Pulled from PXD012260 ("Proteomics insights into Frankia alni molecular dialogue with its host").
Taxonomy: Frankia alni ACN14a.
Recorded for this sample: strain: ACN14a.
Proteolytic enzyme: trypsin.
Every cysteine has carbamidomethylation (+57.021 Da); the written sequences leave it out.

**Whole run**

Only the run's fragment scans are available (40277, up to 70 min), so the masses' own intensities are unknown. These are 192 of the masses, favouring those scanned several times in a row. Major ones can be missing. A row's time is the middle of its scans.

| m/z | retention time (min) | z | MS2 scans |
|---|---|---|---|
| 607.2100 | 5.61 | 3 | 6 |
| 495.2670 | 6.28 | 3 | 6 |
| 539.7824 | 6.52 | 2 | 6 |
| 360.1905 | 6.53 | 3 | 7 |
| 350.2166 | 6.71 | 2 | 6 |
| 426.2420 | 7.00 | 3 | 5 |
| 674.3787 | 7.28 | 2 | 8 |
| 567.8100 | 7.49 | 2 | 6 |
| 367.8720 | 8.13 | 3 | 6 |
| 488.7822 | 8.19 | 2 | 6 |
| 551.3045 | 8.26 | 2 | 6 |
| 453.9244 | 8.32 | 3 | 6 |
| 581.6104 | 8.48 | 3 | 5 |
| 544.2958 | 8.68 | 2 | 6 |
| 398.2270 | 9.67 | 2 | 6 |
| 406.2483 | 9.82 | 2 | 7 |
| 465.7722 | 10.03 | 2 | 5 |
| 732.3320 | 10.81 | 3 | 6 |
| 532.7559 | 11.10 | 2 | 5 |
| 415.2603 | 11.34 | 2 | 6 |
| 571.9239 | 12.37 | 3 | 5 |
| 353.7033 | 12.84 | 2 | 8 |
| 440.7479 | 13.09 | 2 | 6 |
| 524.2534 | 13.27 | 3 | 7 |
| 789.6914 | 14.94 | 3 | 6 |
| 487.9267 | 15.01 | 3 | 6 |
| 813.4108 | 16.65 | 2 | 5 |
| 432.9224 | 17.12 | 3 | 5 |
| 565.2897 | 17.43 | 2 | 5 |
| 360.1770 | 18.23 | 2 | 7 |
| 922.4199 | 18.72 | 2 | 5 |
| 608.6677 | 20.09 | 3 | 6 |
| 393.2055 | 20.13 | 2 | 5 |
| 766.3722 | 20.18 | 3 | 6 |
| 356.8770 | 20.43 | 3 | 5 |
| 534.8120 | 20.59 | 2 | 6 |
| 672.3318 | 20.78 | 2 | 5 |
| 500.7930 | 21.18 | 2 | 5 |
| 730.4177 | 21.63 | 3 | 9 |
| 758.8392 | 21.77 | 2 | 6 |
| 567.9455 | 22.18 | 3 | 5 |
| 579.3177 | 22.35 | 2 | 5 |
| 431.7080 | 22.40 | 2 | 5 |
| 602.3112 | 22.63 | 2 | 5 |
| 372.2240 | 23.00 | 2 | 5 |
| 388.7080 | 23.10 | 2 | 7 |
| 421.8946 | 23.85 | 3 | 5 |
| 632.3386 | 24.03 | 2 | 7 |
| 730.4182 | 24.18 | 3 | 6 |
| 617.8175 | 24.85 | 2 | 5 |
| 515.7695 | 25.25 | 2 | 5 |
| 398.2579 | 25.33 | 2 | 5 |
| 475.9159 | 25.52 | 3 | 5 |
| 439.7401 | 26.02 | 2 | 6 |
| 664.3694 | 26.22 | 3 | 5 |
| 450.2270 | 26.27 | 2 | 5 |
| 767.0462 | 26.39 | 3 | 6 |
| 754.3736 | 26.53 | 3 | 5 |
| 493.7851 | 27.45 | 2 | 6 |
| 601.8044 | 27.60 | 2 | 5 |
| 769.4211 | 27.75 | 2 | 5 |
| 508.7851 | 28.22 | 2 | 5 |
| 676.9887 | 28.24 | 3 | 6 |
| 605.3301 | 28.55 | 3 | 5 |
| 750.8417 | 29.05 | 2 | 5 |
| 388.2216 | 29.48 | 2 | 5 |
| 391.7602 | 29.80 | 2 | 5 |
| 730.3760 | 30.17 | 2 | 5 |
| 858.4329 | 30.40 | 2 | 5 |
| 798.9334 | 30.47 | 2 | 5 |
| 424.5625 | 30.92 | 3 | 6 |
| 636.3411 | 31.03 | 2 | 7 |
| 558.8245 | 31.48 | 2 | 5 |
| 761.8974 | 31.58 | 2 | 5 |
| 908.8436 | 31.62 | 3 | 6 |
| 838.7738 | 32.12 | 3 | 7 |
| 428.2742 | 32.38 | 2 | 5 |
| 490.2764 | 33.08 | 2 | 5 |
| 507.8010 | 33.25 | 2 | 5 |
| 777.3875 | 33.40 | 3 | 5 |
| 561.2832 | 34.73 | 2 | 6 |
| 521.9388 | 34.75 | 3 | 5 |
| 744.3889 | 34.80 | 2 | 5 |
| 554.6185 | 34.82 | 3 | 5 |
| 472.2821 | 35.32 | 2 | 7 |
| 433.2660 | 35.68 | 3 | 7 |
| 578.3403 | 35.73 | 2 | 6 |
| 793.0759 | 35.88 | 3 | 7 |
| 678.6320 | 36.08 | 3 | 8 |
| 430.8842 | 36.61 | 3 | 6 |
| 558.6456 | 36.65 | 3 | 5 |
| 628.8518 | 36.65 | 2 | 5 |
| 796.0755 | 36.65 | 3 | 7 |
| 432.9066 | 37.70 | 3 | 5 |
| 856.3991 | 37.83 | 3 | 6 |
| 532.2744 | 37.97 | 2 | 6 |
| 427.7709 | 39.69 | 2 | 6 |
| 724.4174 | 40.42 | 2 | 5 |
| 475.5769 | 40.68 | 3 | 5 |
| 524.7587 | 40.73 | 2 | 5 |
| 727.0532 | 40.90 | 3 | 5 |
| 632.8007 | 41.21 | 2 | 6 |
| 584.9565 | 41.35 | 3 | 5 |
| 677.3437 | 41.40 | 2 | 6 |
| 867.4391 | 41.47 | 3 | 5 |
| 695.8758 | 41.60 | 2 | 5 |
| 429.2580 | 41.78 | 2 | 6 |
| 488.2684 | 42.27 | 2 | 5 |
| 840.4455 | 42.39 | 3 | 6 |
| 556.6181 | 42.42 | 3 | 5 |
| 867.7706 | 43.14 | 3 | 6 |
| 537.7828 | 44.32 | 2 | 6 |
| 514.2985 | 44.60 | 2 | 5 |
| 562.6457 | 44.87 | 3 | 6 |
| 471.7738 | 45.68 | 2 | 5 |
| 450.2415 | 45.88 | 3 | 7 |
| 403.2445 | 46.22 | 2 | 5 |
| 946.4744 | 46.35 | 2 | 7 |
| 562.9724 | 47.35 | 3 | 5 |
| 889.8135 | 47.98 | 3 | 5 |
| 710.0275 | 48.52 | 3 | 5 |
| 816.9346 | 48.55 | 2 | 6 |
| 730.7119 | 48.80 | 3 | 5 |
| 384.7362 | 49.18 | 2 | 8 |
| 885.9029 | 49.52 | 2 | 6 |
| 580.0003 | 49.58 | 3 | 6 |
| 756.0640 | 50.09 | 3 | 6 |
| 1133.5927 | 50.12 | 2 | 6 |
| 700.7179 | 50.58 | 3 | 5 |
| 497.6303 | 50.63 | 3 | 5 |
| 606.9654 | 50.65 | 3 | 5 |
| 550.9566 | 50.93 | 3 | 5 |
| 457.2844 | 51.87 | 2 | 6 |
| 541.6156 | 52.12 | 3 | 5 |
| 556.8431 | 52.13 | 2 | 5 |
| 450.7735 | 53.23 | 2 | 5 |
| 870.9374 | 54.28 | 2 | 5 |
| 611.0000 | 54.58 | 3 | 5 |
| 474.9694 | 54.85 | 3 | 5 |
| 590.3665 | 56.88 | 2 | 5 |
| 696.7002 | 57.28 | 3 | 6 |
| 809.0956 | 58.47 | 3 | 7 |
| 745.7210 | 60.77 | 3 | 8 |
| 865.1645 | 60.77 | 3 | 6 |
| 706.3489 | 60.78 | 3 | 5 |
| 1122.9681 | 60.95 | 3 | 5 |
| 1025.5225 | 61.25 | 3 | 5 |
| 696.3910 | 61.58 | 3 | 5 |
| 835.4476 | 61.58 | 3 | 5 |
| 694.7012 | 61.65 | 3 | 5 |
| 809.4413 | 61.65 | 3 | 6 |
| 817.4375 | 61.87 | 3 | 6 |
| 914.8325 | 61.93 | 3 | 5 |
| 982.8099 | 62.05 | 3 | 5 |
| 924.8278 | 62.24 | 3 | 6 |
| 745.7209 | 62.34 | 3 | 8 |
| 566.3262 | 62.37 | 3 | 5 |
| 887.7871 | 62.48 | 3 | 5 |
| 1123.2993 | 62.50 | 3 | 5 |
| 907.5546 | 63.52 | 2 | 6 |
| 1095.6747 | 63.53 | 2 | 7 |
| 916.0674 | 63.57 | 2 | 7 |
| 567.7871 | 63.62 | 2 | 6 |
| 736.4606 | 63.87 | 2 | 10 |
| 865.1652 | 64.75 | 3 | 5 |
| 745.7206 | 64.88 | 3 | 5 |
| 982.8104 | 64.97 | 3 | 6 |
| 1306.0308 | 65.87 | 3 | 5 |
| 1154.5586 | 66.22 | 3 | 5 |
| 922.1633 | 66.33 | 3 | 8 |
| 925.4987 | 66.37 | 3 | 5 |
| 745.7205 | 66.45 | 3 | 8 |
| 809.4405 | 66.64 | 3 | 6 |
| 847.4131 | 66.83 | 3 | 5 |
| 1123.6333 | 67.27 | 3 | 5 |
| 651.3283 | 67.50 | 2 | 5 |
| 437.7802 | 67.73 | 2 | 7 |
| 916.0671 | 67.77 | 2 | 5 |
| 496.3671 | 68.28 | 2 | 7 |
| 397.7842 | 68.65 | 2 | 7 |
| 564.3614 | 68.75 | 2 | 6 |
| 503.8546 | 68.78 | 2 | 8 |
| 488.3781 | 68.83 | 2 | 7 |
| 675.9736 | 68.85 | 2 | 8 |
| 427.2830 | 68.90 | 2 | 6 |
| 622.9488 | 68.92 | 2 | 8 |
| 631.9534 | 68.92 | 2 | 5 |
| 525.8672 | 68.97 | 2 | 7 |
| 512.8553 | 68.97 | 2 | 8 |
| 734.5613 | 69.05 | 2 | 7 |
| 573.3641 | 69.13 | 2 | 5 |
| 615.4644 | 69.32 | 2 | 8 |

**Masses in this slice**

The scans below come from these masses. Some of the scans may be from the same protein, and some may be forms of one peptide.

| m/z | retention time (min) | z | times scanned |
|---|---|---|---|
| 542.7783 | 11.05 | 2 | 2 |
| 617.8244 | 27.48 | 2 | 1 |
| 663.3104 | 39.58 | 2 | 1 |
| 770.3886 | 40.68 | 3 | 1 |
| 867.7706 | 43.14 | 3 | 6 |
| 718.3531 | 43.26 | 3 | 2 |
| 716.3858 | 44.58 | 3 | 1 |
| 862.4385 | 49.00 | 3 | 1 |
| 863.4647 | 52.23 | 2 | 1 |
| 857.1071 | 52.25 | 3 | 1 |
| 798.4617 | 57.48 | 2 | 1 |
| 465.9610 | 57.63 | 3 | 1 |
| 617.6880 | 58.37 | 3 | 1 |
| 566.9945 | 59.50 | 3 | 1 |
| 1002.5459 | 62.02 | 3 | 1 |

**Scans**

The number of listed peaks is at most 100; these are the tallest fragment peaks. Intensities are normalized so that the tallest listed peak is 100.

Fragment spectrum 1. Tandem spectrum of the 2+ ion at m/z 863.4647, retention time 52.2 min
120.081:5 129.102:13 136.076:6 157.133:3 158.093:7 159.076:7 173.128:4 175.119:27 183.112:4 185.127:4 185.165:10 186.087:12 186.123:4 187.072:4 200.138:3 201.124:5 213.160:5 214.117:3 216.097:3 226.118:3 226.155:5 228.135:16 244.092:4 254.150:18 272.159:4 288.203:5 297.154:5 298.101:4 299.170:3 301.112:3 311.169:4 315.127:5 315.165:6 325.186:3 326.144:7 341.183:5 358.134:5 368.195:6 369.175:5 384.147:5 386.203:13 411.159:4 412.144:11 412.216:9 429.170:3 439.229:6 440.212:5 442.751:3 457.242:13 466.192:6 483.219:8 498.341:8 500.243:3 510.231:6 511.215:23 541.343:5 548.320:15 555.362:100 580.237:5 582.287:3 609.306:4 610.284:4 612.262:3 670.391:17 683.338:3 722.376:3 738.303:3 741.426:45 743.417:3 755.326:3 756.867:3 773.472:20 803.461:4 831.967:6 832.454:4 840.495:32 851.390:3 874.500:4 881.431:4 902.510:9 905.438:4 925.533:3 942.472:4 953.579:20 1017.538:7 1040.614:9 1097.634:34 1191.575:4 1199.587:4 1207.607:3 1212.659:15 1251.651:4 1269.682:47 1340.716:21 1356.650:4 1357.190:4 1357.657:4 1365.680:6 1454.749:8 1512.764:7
Fragment ions: 175.119: y1 +R, 288.203: y2 +L, 498.341: y4 +PL, 555.362: y5 +G, 670.391: y6 +D, 741.426: y7 +A, 840.495: y8 +V, 953.579: y9 +L, 1040.614: y10 +S, 1097.634: y11 +G, 1212.659: y12 +D, 1269.682: y13 +G, 1340.716: y14 +A, 1454.749: y15 +N, 159.076: b2 +AS, 272.159: b3 +L, 386.203: b4 +N, 457.242: b5 +A, 158.093: y1-NH3, 254.150: b3-H2O, 368.195: b4-H2O, 369.175: b4-NH3, 439.229: b5-H2O, 440.212: b5-NH3, 612.262: b7-NH3, 755.326: b9-H2O, 173.128: internal-SL-CO, 183.112: internal-SL-H2O, 185.165: internal-LV-CO, 186.087: internal-NA, 187.072: internal-AD, 200.138: internal-LN-CO, 201.124: internal-SL, 213.160: internal-LV, 228.135: internal-LN, 244.092: internal-AGD, 297.154: internal-SLN-H2O, 299.170: internal-LNA, 301.112: internal-AGDG, 315.165: internal-SLN, 358.134: internal-NAGD
Peptide: ASLNAGDGSLVADGPLLR
Reliability: 90%
Not ruled out: n/a
Protein: Phosphoenolpyruvate carboxylase (argE, Q0RT35)

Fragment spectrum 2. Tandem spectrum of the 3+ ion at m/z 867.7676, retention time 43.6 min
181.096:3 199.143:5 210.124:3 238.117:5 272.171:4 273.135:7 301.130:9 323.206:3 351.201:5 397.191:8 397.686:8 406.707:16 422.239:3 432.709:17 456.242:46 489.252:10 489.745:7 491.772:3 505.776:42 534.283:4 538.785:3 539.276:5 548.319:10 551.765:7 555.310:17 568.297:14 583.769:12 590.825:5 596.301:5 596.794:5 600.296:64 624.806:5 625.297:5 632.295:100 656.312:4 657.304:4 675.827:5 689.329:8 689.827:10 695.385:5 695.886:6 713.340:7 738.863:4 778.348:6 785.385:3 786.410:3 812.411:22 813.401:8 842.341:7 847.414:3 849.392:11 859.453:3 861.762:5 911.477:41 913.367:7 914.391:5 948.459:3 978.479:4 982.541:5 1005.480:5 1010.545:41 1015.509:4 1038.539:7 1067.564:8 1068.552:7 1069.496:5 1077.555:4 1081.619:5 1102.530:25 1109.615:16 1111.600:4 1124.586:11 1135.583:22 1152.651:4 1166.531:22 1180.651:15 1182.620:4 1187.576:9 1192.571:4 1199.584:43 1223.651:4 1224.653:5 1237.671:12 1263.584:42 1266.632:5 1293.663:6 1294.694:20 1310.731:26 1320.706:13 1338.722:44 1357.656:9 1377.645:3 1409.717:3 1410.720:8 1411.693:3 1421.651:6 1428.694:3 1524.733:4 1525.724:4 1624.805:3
Fragment ions: 1166.531: y11, 583.769: y11++, 1263.584: y12 +P, 632.295: y12++, 1421.651: y14 +GT, 713.340: b6, 812.411: b7 +V, 406.707: b7++, 911.477: b8 +V, 456.242: b8++, 1010.545: b9 +V, 505.776: b9++, 1109.615: b10 +V, 555.310: b10++, 1180.651: b11 +A, 590.825: b11++, 1237.671: b12 +G, 1338.722: b13 +T, 778.348: y7-CH4SO, 849.392: y8-CH4SO, 948.459: y9-CH4SO, 1005.480: y10-CH4SO, 1102.530: y11-CH4SO, 1199.584: y12-CH4SO, 600.296: y12-CH4SO++, 1357.656: y14-CH4SO, 1428.694: y15-CH4SO, 1320.706: b13-H2O, 1081.619: a10, 1152.651: a11, 1310.731: a13, 861.762: precursor-H2O+++, 199.143: internal-VV, 351.201: internal-PPGV, 422.239: internal-PPGVA
Peptide: CRPGELVVVVAGTPPGVAGM[+15.9949]TNTM[+15.9949]R
Reliability: 90%
Not ruled out: n/a
Protein: Pyruvate kinase (pykA, Q0RH54)

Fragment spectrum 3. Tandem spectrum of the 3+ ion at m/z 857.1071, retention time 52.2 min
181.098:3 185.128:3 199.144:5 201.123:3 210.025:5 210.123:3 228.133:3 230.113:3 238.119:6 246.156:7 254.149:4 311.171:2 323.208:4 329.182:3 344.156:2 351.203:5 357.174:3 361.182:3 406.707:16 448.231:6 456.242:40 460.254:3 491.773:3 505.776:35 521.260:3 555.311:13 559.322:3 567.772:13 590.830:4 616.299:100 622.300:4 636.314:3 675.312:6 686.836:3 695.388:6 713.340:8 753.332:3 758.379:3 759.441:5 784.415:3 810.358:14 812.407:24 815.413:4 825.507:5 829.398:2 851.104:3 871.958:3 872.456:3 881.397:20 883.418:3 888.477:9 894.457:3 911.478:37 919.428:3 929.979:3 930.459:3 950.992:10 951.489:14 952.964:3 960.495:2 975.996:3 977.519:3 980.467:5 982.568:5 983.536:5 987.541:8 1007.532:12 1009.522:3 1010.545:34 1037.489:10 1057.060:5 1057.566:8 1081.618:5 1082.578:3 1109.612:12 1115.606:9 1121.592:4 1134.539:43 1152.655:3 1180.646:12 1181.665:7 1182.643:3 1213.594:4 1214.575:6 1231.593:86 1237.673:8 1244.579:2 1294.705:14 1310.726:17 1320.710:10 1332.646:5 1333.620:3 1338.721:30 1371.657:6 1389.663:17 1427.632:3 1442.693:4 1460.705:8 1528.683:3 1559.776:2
Against scan 2, the neutral mass is about 31.98 Da lighter. The peaks in common include that scan's b9, b9++, b10, b10++, b11, b11++, b12 and b13. Moved by the same mass, divided by the ion's charge: that scan's y11 to 1134.539, y11++ to 567.772, y12 to 1231.593, y12++ to 616.299, y14 to 1389.663.
Fragment ions: 622.300: y5, 753.332: y6 +M, 810.358: y7 +G, 881.397: y8 +A, 980.467: y9 +V, 1037.489: y10 +G, 1134.539: y11 +P, 567.772: y11++, 1231.593: y12 +P, 616.299: y12++, 1332.646: y13 +T, 1389.663: y14 +G, 1460.705: y15 +A, 1559.776: y16 +V, 713.340: b6, 357.174: b6++, 812.407: b7 +V, 406.707: b7++, 911.478: b8 +V, 456.242: b8++, 1010.545: b9 +V, 505.776: b9++, 1109.612: b10 +V, 555.311: b10++, 1180.646: b11 +A, 590.830: b11++, 1237.673: b12 +G, 1338.721: b13 +T, 1214.575: y12-NH3, 1371.657: y14-H2O, 1442.693: y15-H2O, 894.457: b8-NH3, 1320.710: b13-H2O, 784.415: a7, 1081.618: a10, 1152.655: a11, 1310.726: a13, 851.104: precursor-H2O+++, 199.144: internal-VV, 228.133: internal-VAG, 230.113: internal-AGT, 254.149: internal-PGV, 329.182: internal-VAGT, 351.203: internal-PPGV
Peptide: CRPGELVVVVAGTPPGVAGMTNTMR
Reliability: 99%
Not ruled out: n/a
Protein: Pyruvate kinase (pykA, Q0RH54)

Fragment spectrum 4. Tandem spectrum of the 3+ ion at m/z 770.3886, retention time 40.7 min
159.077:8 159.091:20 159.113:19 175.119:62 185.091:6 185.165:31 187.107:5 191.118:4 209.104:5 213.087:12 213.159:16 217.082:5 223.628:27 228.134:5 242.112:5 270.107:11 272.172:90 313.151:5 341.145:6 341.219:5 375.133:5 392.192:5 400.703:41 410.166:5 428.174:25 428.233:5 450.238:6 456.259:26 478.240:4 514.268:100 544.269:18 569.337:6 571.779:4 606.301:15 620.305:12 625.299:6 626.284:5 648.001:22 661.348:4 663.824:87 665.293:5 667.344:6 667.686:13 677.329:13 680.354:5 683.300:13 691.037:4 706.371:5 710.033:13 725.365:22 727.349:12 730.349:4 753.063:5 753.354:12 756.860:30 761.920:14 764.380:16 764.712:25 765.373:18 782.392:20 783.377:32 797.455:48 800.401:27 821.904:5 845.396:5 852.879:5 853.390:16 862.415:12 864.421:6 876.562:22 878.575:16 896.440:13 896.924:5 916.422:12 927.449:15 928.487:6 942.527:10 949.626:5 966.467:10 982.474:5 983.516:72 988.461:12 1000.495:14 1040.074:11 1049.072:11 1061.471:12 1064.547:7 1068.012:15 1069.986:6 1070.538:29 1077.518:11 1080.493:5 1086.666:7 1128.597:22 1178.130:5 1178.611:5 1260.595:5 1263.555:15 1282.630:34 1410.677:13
Fragment ions: 175.119: y1 +R, 223.628: y3++ +RD, 800.401: y7, 400.703: y7++, 450.238: y8++ +V, 514.268: y10++ +GA, 571.779: y11++ +D, 620.305: y12++ +P, 663.824: y13++ +S, 756.860: y15++ +AD, 927.449: y18++ +LLD, 456.259: b4, 569.337: b5 +L, 797.455: b7 +LD, 983.516: b9 +AD, 1070.538: b10 +S, 1282.630: b12 +PD, 1410.677: b14 +GA, 1068.012: b21++, 428.233: y3-H2O, 782.392: y7-H2O, 783.377: y7-NH3, 392.192: y7-NH3++, 862.415: y17-NH3++, 764.380: precursor-H2O+++, 764.712: precursor-NH3+++, 185.091: internal-SP, 213.087: internal-PD, 228.134: internal-GAV, 270.107: internal-PDG, 341.145: internal-PDGA
Peptide: RIADLLDADSPDGAVPAADRDR
Reliability: 99%
Not ruled out: n/a
Protein: Phosphoenolpyruvate carboxylase (argE, Q0RT35)

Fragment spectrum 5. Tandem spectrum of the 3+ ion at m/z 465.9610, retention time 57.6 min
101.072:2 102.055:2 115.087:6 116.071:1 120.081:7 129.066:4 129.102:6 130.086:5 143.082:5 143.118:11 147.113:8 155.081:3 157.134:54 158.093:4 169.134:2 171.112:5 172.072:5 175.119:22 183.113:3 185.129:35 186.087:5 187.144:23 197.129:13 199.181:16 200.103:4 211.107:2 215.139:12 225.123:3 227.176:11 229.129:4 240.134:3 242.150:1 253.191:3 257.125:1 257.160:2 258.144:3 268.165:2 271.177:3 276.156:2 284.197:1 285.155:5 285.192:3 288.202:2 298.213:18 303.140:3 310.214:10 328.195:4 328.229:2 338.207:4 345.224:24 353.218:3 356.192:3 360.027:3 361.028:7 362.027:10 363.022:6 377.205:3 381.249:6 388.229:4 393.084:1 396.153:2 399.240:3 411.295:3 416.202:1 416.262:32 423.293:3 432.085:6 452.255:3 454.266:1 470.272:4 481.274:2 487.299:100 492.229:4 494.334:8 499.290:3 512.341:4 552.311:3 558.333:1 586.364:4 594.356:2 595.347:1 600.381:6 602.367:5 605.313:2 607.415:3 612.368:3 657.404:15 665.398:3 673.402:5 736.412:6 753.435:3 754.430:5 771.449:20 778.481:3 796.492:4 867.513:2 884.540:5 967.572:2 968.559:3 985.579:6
Fragment ions: 175.119: y1 +R, 288.202: y2 +L, 345.224: y3 +G, 416.262: y4 +A, 487.299: y5 +A, 600.381: y6 +I, 657.404: y7 +G, 771.449: y8 +N, 985.579: y10 +TI, 185.129: b2 +AL, 298.213: b3 +L, 411.295: b4 +L, 512.341: b5 +T, 796.492: b8 +ING, 158.093: y1-NH3, 271.177: y2-NH3, 328.195: y3-NH3, 470.272: y5-NH3, 967.572: y10-H2O, 968.559: y10-NH3, 494.334: b5-H2O, 607.415: b6-H2O, 778.481: b8-H2O, 157.134: a2, 101.072: internal-AG-CO, 115.087: internal-AA-CO, 129.066: internal-AG, 143.082: internal-AA, 143.118: internal-GI-CO, 171.112: internal-GI, 172.072: internal-NG, 187.144: internal-LT-CO, 197.129: internal-LT-H2O, 199.181: internal-LL-CO, 200.103: internal-AAG, 215.139: internal-LT, 227.176: internal-LL, 242.150: internal-GIA, 285.155: internal-ING, 356.192: internal-NGIA
Peptide: ALLLTINGIAAGLR
Reliability: 99%
Not ruled out: n/a
Protein: Phosphoenolpyruvate carboxylase (argE, Q0RT35)

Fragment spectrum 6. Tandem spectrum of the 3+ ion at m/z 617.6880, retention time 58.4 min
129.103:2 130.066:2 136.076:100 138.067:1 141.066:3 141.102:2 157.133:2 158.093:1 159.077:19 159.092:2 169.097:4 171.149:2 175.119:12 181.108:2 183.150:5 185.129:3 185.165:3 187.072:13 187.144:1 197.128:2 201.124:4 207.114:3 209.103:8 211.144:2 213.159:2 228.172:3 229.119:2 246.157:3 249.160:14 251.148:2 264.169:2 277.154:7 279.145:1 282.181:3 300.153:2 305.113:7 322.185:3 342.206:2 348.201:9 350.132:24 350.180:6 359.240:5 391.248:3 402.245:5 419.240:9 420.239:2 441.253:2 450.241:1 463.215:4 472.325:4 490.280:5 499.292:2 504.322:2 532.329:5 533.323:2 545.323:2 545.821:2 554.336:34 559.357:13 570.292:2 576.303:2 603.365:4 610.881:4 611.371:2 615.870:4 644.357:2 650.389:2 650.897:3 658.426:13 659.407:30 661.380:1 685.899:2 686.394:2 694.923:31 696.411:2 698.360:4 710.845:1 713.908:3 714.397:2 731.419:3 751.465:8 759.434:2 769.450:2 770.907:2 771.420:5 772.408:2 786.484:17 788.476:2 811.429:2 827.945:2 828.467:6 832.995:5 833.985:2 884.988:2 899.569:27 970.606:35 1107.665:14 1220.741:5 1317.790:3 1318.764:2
Fragment ions: 175.119: y1 +R, 246.157: y2 +A, 359.240: y3 +L, 472.325: y4 +L, 559.357: y5 +S, 658.426: y6 +V, 786.484: y7 +Q, 899.569: y8 +L, 970.606: y9 +A, 1107.665: y10 +H, 554.336: y10++, 1220.741: y11 +L, 610.881: y11++, 1317.790: y12 +P, 659.407: y12++, 694.923: y13++ +A, 751.465: y14++ +L, 832.995: y15++ +Y, 187.072: b2 +DA, 350.132: b3 +Y, 463.215: b4 +L, 158.093: y1-NH3, 769.450: y7-NH3, 545.821: y10-NH3++, 650.897: y12-NH3++, 159.077: a2, 141.102: internal-AP-CO, 157.133: internal-LA-CO, 169.097: internal-AP, 181.108: internal-HA-CO, 183.150: internal-PL-CO, 185.129: internal-LA, 201.124: internal-SL, 209.103: internal-HA, 211.144: internal-PL, 249.160: internal-YL-CO, 251.148: internal-LH, 277.154: internal-YL, 282.181: internal-LAP, 322.185: internal-LHA, 348.201: internal-PLH, 419.240: internal-APLH, 136.076: imm Y
Peptide: DAYLAPLHALQVSLLAR
Reliability: 99%
Not ruled out: n/a
Protein: Phosphoenolpyruvate carboxylase (argE, Q0RT35)

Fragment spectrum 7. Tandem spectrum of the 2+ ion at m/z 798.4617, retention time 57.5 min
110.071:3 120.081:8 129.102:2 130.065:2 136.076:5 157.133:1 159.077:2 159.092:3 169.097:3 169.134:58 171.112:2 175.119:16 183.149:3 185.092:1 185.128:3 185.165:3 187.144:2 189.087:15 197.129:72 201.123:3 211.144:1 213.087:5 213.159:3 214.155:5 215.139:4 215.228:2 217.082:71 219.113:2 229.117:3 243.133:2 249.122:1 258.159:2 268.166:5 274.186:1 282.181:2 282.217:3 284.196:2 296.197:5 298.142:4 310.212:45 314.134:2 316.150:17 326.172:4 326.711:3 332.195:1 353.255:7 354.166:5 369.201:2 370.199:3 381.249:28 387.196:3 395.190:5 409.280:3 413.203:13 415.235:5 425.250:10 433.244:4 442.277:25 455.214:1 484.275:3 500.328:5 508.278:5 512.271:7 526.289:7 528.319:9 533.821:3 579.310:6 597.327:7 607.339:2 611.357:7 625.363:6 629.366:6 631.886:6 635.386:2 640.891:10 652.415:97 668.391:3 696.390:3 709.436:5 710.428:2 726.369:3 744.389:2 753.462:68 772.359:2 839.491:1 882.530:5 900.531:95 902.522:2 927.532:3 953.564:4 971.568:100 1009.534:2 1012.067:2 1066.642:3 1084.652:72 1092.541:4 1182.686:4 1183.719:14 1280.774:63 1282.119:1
Fragment ions: 175.119: y1 +R, 274.186: y2 +V, 442.277: y4 +PA, 652.415: y6 +PI, 753.462: y7 +T, 900.531: y8 +F, 971.568: y9 +A, 1084.652: y10 +L, 1183.719: y11 +V, 1280.774: y12 +P, 640.891: y12++, 217.082: b2 +SE, 316.150: b3 +V, 413.203: b4 +P, 512.271: b5 +V, 696.390: b7 +LA, 425.250: y4-NH3, 635.386: y6-NH3, 953.564: y9-H2O, 1066.642: y10-H2O, 533.821: y10-H2O++, 631.886: y12-H2O++, 298.142: b3-H2O, 395.190: b4-H2O, 607.339: b6-H2O, 189.087: a2, 484.275: a5, 157.133: internal-LA-CO, 169.097: internal-PA, 169.134: internal-VP-CO, 171.112: internal-AV, 183.149: internal-PI-CO, 185.128: internal-LA, 185.165: internal-VL-CO, 197.129: internal-VP, 201.123: internal-EV-CO, 211.144: internal-PI, 213.159: internal-VL, 219.113: internal-AF, 229.117: internal-EV, 249.122: internal-FT, 268.166: internal-PAV, 282.181: internal-IPA, 284.196: internal-VLA, 296.197: internal-VPV, 310.212: internal-PVL, 326.172: internal-EVP, 332.195: internal-LAF, 381.249: internal-PVLA, 409.280: internal-VPVL, 433.244: internal-LAFT, 528.319: internal-PVLAF, 629.366: internal-PVLAFT, 120.081: imm F
Peptide: SEVPVLAFTPIPAVR
Reliability: 99%
Not ruled out: n/a
Protein: Pyruvate kinase (pykA, Q0RH54)

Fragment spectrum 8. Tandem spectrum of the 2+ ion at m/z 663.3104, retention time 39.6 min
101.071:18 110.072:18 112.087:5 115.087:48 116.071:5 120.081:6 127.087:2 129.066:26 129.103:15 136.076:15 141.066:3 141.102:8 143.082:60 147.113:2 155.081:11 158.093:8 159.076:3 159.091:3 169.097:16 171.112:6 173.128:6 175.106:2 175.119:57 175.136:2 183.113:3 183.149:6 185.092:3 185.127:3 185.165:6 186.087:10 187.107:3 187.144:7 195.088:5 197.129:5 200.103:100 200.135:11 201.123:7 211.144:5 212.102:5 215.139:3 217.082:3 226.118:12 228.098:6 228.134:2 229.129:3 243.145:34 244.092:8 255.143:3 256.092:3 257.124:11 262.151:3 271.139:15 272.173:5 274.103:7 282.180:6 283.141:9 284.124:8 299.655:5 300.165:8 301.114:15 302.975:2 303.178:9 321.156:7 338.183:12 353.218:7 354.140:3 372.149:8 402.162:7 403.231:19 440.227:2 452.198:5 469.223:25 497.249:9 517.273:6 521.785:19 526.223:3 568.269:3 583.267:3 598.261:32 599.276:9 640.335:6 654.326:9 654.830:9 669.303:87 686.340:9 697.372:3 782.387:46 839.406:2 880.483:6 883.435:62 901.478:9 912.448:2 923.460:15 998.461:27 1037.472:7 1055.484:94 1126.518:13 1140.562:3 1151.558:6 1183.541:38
Fragment ions: 175.119: y1 +R, 338.183: y2 +Y, 469.223: y3 +M, 598.261: y4 +E, 669.303: y5 +A, 782.387: y6 +L, 883.435: y7 +T, 998.461: y8 +D, 1055.484: y9 +G, 1126.518: y10 +A, 1183.541: y11 +G, 143.082: b2 +AA, 200.103: b3 +G, 271.139: b4 +A, 158.093: y1-NH3, 321.156: y2-NH3, 452.198: y3-NH3, 1037.472: y9-H2O, 583.267: y11-H2O++, 526.223: b7-H2O, 115.087: a2, 243.145: a4, 101.071: internal-AG-CO, 129.066: internal-AG, 185.127: internal-LA, 186.087: internal-GAG, 187.144: internal-TL-CO, 197.129: internal-TL-H2O, 215.139: internal-TL, 217.082: internal-DT, 244.092: internal-AGD, 256.092: internal-GDT-H2O, 257.124: internal-AGAG, 274.103: internal-GDT, 301.114: internal-GAGD, 112.087: imm R-NH3, 136.076: imm Y
Peptide: AAGAGDTLAEMYR
Reliability: 99%
Not ruled out: n/a
Protein: Phosphoenolpyruvate carboxylase (argE, Q0RT35)

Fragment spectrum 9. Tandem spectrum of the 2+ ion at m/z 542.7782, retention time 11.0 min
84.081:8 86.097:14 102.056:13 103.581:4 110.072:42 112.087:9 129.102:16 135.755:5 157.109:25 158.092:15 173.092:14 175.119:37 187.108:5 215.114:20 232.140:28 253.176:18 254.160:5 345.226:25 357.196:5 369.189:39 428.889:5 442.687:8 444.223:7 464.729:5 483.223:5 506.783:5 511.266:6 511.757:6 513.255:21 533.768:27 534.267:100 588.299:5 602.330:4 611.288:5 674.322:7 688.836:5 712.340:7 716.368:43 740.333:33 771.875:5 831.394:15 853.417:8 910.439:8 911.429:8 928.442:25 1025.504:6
Fragment ions: 175.119: y1 +R, 232.140: y2 +G, 345.226: y3 +L, 602.330: y6 +GAE, 716.368: y7 +N, 831.394: y8 +D, 928.442: y9 +P, 464.729: y9++, 254.160: b2 +RP, 369.189: b3 +D, 611.288: b6 +NGA, 740.333: b7 +E, 853.417: b8 +L, 910.439: b9 +G, 157.109: y1-H2O, 158.092: y1-NH3, 215.114: y2-NH3, 911.429: y9-NH3, 712.340: a7, 533.768: precursor-H2O++, 534.267: precursor-NH3++, 86.097: imm L/I, 102.056: imm E, 112.087: imm R-NH3
Peptide: RPDNGAELGR
Reliability: 99%
Not ruled out: n/a
Protein: Phosphoenolpyruvate carboxylase (argE, Q0RT35)

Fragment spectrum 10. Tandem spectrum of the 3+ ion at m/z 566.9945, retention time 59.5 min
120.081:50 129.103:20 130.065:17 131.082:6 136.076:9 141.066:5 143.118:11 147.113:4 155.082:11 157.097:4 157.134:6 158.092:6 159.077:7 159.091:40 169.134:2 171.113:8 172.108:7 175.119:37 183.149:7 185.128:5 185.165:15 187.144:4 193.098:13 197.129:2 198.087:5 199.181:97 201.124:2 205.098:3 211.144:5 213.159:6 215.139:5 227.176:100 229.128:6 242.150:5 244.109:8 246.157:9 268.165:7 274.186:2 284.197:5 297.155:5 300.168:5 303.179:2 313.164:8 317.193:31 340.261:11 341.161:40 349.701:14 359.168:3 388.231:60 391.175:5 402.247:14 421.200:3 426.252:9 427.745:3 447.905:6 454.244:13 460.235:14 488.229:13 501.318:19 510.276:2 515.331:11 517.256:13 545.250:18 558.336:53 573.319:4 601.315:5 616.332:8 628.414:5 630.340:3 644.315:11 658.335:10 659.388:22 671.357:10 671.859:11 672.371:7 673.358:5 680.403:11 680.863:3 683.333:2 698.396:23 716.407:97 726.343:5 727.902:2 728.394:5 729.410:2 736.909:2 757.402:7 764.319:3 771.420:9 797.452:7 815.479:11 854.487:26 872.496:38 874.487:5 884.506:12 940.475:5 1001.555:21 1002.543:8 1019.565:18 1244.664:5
Fragment ions: 175.119: y1 +R, 246.157: y2 +A, 317.193: y3 +A, 388.231: y4 +A, 501.318: y5 +L, 558.336: y6 +G, 659.388: y7 +T, 716.407: y8 +G, 815.479: y9 +V, 872.496: y10 +G, 1019.565: y11 +F, 736.909: y15++, 227.176: b2 +II, 340.261: b3 +L, 884.506: b8, 158.092: y1-NH3, 229.128: y2-NH3, 300.168: y3-NH3, 698.396: y8-H2O, 349.701: y8-H2O++, 854.487: y10-H2O, 427.745: y10-H2O++, 1001.555: y11-H2O, 1002.543: y11-NH3, 1244.664: y13-H2O, 671.357: y14-H2O++, 727.902: y15-H2O++, 728.394: y15-NH3++, 199.181: a2, 129.103: internal-GV-CO, 131.082: internal-GT-CO, 141.066: internal-GT-H2O, 143.118: internal-GL-CO, 155.082: internal-PG, 157.097: internal-GV, 157.134: internal-LA-CO, 159.077: internal-GT, 171.113: internal-GL, 183.149: internal-LP-CO, 185.128: internal-LA, 205.098: internal-FG, 211.144: internal-LP, 242.150: internal-GLA, 244.109: internal-GW, 268.165: internal-LPG, 341.161: internal-PGW, 391.175: internal-GWF, 454.244: internal-LPGW, 488.229: internal-PGWF, 545.250: internal-PGWFG, 120.081: imm F, 159.091: imm W, 671.859: y14-H2O++ isotope
Peptide: IILPGWFGVGTGLAAAR
Reliability: 99%
Not ruled out: n/a
Protein: Phosphoenolpyruvate carboxylase (argE, Q0RT35)

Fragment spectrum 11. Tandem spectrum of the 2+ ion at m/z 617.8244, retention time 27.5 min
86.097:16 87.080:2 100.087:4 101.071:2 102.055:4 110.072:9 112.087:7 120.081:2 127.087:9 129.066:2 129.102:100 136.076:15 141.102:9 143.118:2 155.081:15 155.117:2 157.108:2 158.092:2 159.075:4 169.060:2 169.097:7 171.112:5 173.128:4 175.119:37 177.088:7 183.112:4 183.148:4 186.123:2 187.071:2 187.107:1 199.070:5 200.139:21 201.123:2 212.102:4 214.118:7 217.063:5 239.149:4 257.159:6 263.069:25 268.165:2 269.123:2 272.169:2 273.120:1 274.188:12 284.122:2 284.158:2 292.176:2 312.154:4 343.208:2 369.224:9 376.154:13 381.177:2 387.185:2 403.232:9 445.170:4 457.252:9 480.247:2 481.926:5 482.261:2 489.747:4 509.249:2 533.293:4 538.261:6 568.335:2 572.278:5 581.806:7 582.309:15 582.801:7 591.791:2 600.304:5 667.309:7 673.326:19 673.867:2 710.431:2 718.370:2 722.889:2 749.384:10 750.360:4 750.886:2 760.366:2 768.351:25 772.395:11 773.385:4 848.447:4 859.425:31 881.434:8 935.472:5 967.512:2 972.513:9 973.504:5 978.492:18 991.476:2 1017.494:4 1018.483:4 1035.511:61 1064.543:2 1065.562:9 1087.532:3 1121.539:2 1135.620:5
Fragment ions: 175.119: y1 +R, 538.261: y4 +TFD, 667.309: y5 +E, 768.351: y6 +T, 881.434: y7 +L, 978.492: y8 +P, 489.747: y8++, 1035.511: y9 +G, 582.309: y10++ +K, 200.139: b2 +AK, 257.159: b3 +G, 568.335: b6 +PLT, 157.108: y1-H2O, 158.092: y1-NH3, 273.120: y2-NH3, 1017.494: y9-H2O, 1018.483: y9-NH3, 509.249: y9-H2O++, 183.112: b2-NH3, 239.149: b3-H2O, 268.165: internal-GPL, 86.097: imm L/I, 102.055: imm E, 112.087: imm R-NH3, 120.081: imm F
Peptide: AKGPLTETFDR
Reliability: 99%
Not ruled out: n/a
Protein: Phosphoenolpyruvate carboxylase (argE, Q0RT35)

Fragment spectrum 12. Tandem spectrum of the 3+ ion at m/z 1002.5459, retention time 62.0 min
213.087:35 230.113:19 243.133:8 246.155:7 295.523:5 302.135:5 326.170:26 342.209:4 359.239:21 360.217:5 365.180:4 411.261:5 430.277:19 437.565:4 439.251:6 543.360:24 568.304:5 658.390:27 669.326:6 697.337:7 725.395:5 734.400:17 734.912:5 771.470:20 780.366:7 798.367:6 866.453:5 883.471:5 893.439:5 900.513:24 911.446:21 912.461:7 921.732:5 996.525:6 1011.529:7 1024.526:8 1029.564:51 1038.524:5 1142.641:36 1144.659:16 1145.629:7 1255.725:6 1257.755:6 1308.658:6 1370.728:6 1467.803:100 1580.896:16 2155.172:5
Fragment ions: 246.155: y2 +AR, 359.239: y3 +L, 430.277: y4 +A, 543.360: y5 +L, 658.390: y6 +D, 771.470: y7 +L, 900.513: y8 +E, 1029.564: y9 +E, 1142.641: y10 +L, 1255.725: y11 +L, 1467.803: y13 +PD, 734.400: y13++, 1580.896: y14 +L, 230.113: b3 +SAA, 669.326: b6 +YYL, 798.367: b7 +E, 911.446: b8 +L, 1024.526: b9 +I, 342.209: y3-NH3, 725.395: y13-H2O++, 893.439: b8-H2O, 996.525: precursor-NH3+++, 213.087: internal-PD, 243.133: internal-LE, 302.135: internal-ATE, 326.170: internal-LPD, 439.251: internal-EVLP, 697.337: internal-PDLLEE
Peptide: SAAYYLELIATEVLPDLLEELDLALAR with an M+1 precursor
Reliability: 99%
Not ruled out: n/a
Protein: Phosphoenolpyruvate carboxylase (argE, Q0RT35)

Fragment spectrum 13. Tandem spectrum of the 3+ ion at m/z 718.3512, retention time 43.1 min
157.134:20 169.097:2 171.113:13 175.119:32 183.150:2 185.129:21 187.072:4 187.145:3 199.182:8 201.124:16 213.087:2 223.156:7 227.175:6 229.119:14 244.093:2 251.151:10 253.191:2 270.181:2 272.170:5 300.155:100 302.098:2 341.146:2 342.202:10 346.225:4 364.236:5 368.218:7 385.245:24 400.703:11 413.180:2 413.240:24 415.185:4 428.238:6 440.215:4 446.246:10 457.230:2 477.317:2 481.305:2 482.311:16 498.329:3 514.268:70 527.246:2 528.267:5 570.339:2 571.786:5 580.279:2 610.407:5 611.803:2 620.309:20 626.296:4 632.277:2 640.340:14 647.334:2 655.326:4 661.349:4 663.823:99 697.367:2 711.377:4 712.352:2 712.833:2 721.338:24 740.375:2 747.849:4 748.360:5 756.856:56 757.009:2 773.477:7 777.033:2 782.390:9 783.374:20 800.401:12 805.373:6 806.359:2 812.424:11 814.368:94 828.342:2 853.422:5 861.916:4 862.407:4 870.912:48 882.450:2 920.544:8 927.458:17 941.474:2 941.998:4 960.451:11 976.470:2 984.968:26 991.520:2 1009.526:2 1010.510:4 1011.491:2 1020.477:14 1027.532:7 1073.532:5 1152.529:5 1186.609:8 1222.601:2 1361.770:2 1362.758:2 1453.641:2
Compared with scan 4, the neutral mass is about 156.11 Da lighter. Shared peaks include scan 4's y7, y7++, y10++, y11++, y12++, y13++, y15++ and y18++.
Fragment ions: 175.119: y1 +R, 446.246: y3 +RD, 800.401: y7, 400.703: y7++, 1027.532: y10 +GAV, 514.268: y10++, 571.786: y11++ +D, 620.309: y12++ +P, 663.823: y13++ +S, 721.338: y14++ +D, 756.856: y15++ +A, 814.368: y16++ +D, 870.912: y17++ +L, 927.458: y18++ +L, 984.968: y19++ +D, 1020.477: y20++ +A, 185.129: b2 +IA, 300.155: b3 +D, 413.240: b4 +L, 1011.491: b10, 428.238: y3-H2O, 782.390: y7-H2O, 783.374: y7-NH3, 882.450: y8-NH3, 1009.526: y10-H2O, 1010.510: y10-NH3, 747.849: y15-H2O++, 157.134: a2, 385.245: a4, 712.352: precursor-H2O+++, 169.097: internal-PA, 171.113: internal-AV, 187.072: internal-AD, 199.182: internal-LL-CO, 201.124: internal-DL-CO, 213.087: internal-PD, 227.175: internal-LL, 229.119: internal-DL, 244.093: internal-DGA, 302.098: internal-DAD, 341.146: internal-PDGA, 342.202: internal-DLL, 415.185: internal-LDAD, 440.215: internal-PDGAV, 457.230: internal-DLLD
Peptide: IADLLDADSPDGAVPAADRDR
Reliability: 99%
Not ruled out: n/a
Protein: Phosphoenolpyruvate carboxylase (argE, Q0RT35)

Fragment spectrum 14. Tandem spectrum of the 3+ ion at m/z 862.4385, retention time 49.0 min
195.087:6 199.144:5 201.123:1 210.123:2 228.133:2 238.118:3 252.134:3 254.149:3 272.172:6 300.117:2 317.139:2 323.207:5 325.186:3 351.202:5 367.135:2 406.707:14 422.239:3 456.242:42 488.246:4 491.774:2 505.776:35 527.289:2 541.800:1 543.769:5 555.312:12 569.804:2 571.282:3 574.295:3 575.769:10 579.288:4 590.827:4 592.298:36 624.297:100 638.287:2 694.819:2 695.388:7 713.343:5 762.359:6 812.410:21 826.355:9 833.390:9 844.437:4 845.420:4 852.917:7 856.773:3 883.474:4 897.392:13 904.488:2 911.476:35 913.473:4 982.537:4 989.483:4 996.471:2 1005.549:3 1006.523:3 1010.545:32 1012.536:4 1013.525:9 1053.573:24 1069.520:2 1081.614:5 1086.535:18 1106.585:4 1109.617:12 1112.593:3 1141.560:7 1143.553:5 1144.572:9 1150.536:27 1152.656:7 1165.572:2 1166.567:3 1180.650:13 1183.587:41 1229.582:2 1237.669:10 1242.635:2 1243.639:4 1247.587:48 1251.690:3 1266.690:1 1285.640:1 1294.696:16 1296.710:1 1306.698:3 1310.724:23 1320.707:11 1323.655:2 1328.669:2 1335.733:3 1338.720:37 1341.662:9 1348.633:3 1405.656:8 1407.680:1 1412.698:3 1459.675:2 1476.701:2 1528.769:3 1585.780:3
Relative to scan 2, this peptide measures about 15.99 Da lighter. Shared peaks include that scan's b9, b9++, b10, b10++, b11, b11++, b12 and b13. Shifted by that mass, divided by the ion's charge: scan 2's y11 to 1150.536, y11++ to 575.769, y12 to 1247.587, y12++ to 624.297, y14 to 1405.656.
Fragment ions: 638.287: y5, 826.355: y7 +GM, 897.392: y8 +A, 1150.536: y11 +PGV, 575.769: y11++, 1247.587: y12 +P, 624.297: y12++, 1348.633: y13 +T, 1405.656: y14 +G, 1476.701: y15 +A, 317.139: b2 +CR, 713.343: b6, 812.410: b7 +V, 406.707: b7++, 911.476: b8 +V, 456.242: b8++, 1010.545: b9 +V, 505.776: b9++, 1109.617: b10 +V, 555.312: b10++, 1180.650: b11 +A, 590.827: b11++, 1237.669: b12 +G, 1338.720: b13 +T, 574.295: y5-CH4SO, 762.359: y7-CH4SO, 833.390: y8-CH4SO, 989.483: y10-CH4SO, 1086.535: y11-CH4SO, 543.769: y11-CH4SO++, 1183.587: y12-CH4SO, 1229.582: y12-H2O, 592.298: y12-CH4SO++, 1341.662: y14-CH4SO, 694.819: y14-NH3++, 1412.698: y15-CH4SO, 1459.675: y15-NH3, 1320.707: b13-H2O, 1081.614: a10, 1152.656: a11, 1310.724: a13, 199.144: internal-VV, 228.133: internal-VAG, 252.134: internal-PPG, 254.149: internal-PGV, 325.186: internal-PGVA, 351.202: internal-PPGV, 422.239: internal-PPGVA
Peptide: CRPGELVVVVAGTPPGVAGMTNTM[+15.9949]R
Reliability: 70%
Not ruled out: CRPGELVVVVAGTPPGVAGM[+15.9949]TNTMR, probability 30%
These differ only in where the modification sits.
Protein: Pyruvate kinase (pykA, Q0RH54)

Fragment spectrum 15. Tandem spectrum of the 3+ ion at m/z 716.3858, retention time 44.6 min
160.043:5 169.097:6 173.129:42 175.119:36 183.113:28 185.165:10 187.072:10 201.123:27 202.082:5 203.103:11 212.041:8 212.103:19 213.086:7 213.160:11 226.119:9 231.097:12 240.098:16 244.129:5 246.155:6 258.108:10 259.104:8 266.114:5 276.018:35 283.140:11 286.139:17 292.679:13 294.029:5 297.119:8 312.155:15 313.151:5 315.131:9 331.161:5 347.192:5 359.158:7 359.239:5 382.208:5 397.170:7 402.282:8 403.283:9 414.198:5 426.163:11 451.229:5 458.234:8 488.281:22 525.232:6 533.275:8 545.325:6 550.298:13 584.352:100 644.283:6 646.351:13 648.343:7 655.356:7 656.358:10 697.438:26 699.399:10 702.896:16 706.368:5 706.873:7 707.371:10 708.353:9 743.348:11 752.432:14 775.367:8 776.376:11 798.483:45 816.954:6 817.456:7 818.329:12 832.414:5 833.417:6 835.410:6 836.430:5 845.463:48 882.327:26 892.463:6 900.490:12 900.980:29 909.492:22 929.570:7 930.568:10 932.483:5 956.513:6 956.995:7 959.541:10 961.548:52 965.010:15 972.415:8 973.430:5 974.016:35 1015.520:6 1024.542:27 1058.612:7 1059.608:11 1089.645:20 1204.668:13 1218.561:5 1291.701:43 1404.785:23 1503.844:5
Fragment ions: 175.119: y1 +R, 246.155: y2 +A, 359.239: y3 +L, 584.352: y5 +PQ, 292.679: y5++, 697.438: y6 +L, 798.483: y7 +T, 961.548: y8 +Y, 1089.645: y9 +K, 545.325: y9++, 1204.668: y10 +D, 1291.701: y11 +S, 646.351: y11++, 1404.785: y12 +I, 702.896: y12++, 1503.844: y13 +V, 752.432: y13++, 816.954: y14++ +E, 845.463: y15++ +G, 909.492: y16++ +Q, 974.016: y17++ +E, 1024.542: y18++ +T, 201.123: b2 +VT, 644.283: b6, 743.348: b7 +V, 900.490: y16-H2O++, 900.980: y16-NH3++, 965.010: y17-H2O++, 1015.520: y18-H2O++, 183.113: b2-H2O, 312.155: b3-H2O, 173.129: a2, 185.165: internal-VI-CO, 187.072: internal-GE, 203.103: internal-TE-CO, 213.086: internal-TE-H2O, 213.160: internal-VI, 226.119: internal-PQ, 231.097: internal-TE, 240.098: internal-EQ-H2O, 244.129: internal-DK, 258.108: internal-EQ, 286.139: internal-GEV, 297.119: internal-EQG-H2O, 313.151: internal-SDK-H2O, 315.131: internal-EQG, 331.161: internal-SDK, 359.158: internal-TEQ, 414.198: internal-QGEV, 817.456: y14++ isotope
Peptide: VTEQGEVISDKYTLPQLAR
Reliability: 99%
Not ruled out: n/a
Protein: Phosphoenolpyruvate carboxylase (argE, Q0RT35)
Another precursor seems to contribute: NPAPAVPGGGGEM[+15.9949]DF [z=2] - 212.103: b2, 283.140: b3, 451.229: b5, 550.298: b6, 882.327: y9

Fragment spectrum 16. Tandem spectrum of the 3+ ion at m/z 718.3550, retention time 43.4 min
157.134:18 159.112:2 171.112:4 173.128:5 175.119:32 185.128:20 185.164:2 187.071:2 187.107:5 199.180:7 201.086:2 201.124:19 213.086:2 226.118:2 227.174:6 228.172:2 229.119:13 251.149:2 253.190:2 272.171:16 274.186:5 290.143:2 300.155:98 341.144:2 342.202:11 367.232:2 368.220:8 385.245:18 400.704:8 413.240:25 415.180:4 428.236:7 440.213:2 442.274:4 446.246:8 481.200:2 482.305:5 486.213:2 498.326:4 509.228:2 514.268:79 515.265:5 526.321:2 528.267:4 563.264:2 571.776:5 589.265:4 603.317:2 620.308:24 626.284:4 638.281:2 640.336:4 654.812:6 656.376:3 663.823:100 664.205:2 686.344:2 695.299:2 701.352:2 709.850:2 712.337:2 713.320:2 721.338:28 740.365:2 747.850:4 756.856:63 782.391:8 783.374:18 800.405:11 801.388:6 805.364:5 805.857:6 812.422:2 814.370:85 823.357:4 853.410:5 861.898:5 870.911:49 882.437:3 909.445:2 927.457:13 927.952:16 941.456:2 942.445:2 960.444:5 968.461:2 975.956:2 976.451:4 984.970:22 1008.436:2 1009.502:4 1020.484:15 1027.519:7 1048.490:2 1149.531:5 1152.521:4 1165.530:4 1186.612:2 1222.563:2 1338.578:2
The same precursor as scan 13 and at about the same time. The peaks in common include scan 13's y13++, y14++, y15++, y16++, y17++, y18++, y19++ and y20++.
Fragment ions: 175.119: y1 +R, 290.143: y2 +D, 446.246: y3 +R, 800.405: y7, 400.704: y7++, 1027.519: y10 +GAV, 514.268: y10++, 571.776: y11++ +D, 620.308: y12++ +P, 663.823: y13++ +S, 721.338: y14++ +D, 756.856: y15++ +A, 814.370: y16++ +D, 870.911: y17++ +L, 927.457: y18++ +L, 984.970: y19++ +D, 1020.484: y20++ +A, 185.128: b2 +IA, 300.155: b3 +D, 413.240: b4 +L, 526.321: b5 +L, 428.236: y3-H2O, 782.391: y7-H2O, 783.374: y7-NH3, 882.437: y8-NH3, 563.264: y11-NH3++, 654.812: y13-H2O++, 747.850: y15-H2O++, 805.364: y16-H2O++, 805.857: y16-NH3++, 861.898: y17-H2O++, 975.956: y19-H2O++, 976.451: y19-NH3++, 1165.530: b12-H2O, 157.134: a2, 385.245: a4, 498.326: a5, 171.112: internal-AV, 187.071: internal-AD, 199.180: internal-LL-CO, 201.124: internal-DL-CO, 213.086: internal-PD, 227.174: internal-LL, 229.119: internal-DL, 341.144: internal-PDGA, 342.202: internal-DLL, 415.180: internal-LDAD, 440.213: internal-PDGAV, 927.952: y18++ isotope
Peptide: IADLLDADSPDGAVPAADRDR
Reliability: 99%
Not ruled out: n/a
Protein: Phosphoenolpyruvate carboxylase (argE, Q0RT35)

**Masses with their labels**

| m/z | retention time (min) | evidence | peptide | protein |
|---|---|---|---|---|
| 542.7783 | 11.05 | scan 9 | RPDNGAELGR | argE |
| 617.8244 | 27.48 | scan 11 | AKGPLTETFDR | argE |
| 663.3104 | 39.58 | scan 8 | AAGAGDTLAEMYR | argE |
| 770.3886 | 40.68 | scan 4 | RIADLLDADSPDGAVPAADRDR | argE |
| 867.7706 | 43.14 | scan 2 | CRPGELVVVVAGTPPGVAGM[+15.9949]TNTM[+15.9949]R | pykA |
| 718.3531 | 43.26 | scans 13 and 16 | IADLLDADSPDGAVPAADRDR | argE |
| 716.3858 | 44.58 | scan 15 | VTEQGEVISDKYTLPQLAR | argE |
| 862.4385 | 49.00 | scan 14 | CRPGELVVVVAGTPPGVAGMTNTM[+15.9949]R (site uncertain) | pykA |
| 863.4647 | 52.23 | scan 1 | ASLNAGDGSLVADGPLLR | argE |
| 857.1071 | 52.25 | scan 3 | CRPGELVVVVAGTPPGVAGMTNTMR | pykA |
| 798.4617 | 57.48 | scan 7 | SEVPVLAFTPIPAVR | pykA |
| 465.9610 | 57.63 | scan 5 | ALLLTINGIAAGLR | argE |
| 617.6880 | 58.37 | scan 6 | DAYLAPLHALQVSLLAR | argE |
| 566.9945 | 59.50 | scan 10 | IILPGWFGVGTGLAAAR | argE |
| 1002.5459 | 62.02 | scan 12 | SAAYYLELIATEVLPDLLEELDLALAR with an M+1 precursor | argE |

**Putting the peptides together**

- Scans 1, 4, 5, 6, 8, 9, 10, 11, 12, 13, 15 and 16: 11 peptides of Phosphoenolpyruvate carboxylase (argE, Q0RT35). These scans cover residues 107-116, 156-166, 212-233, 264-290, 434-451, 703-721, 824-853, 931-947 and 962-975 of its 978 residues.
- Scans 2, 3, 7 and 14: 2 peptides of Pyruvate kinase (pykA, Q0RH54). These scans cover residues 390-404 and 441-465 of its 473 residues.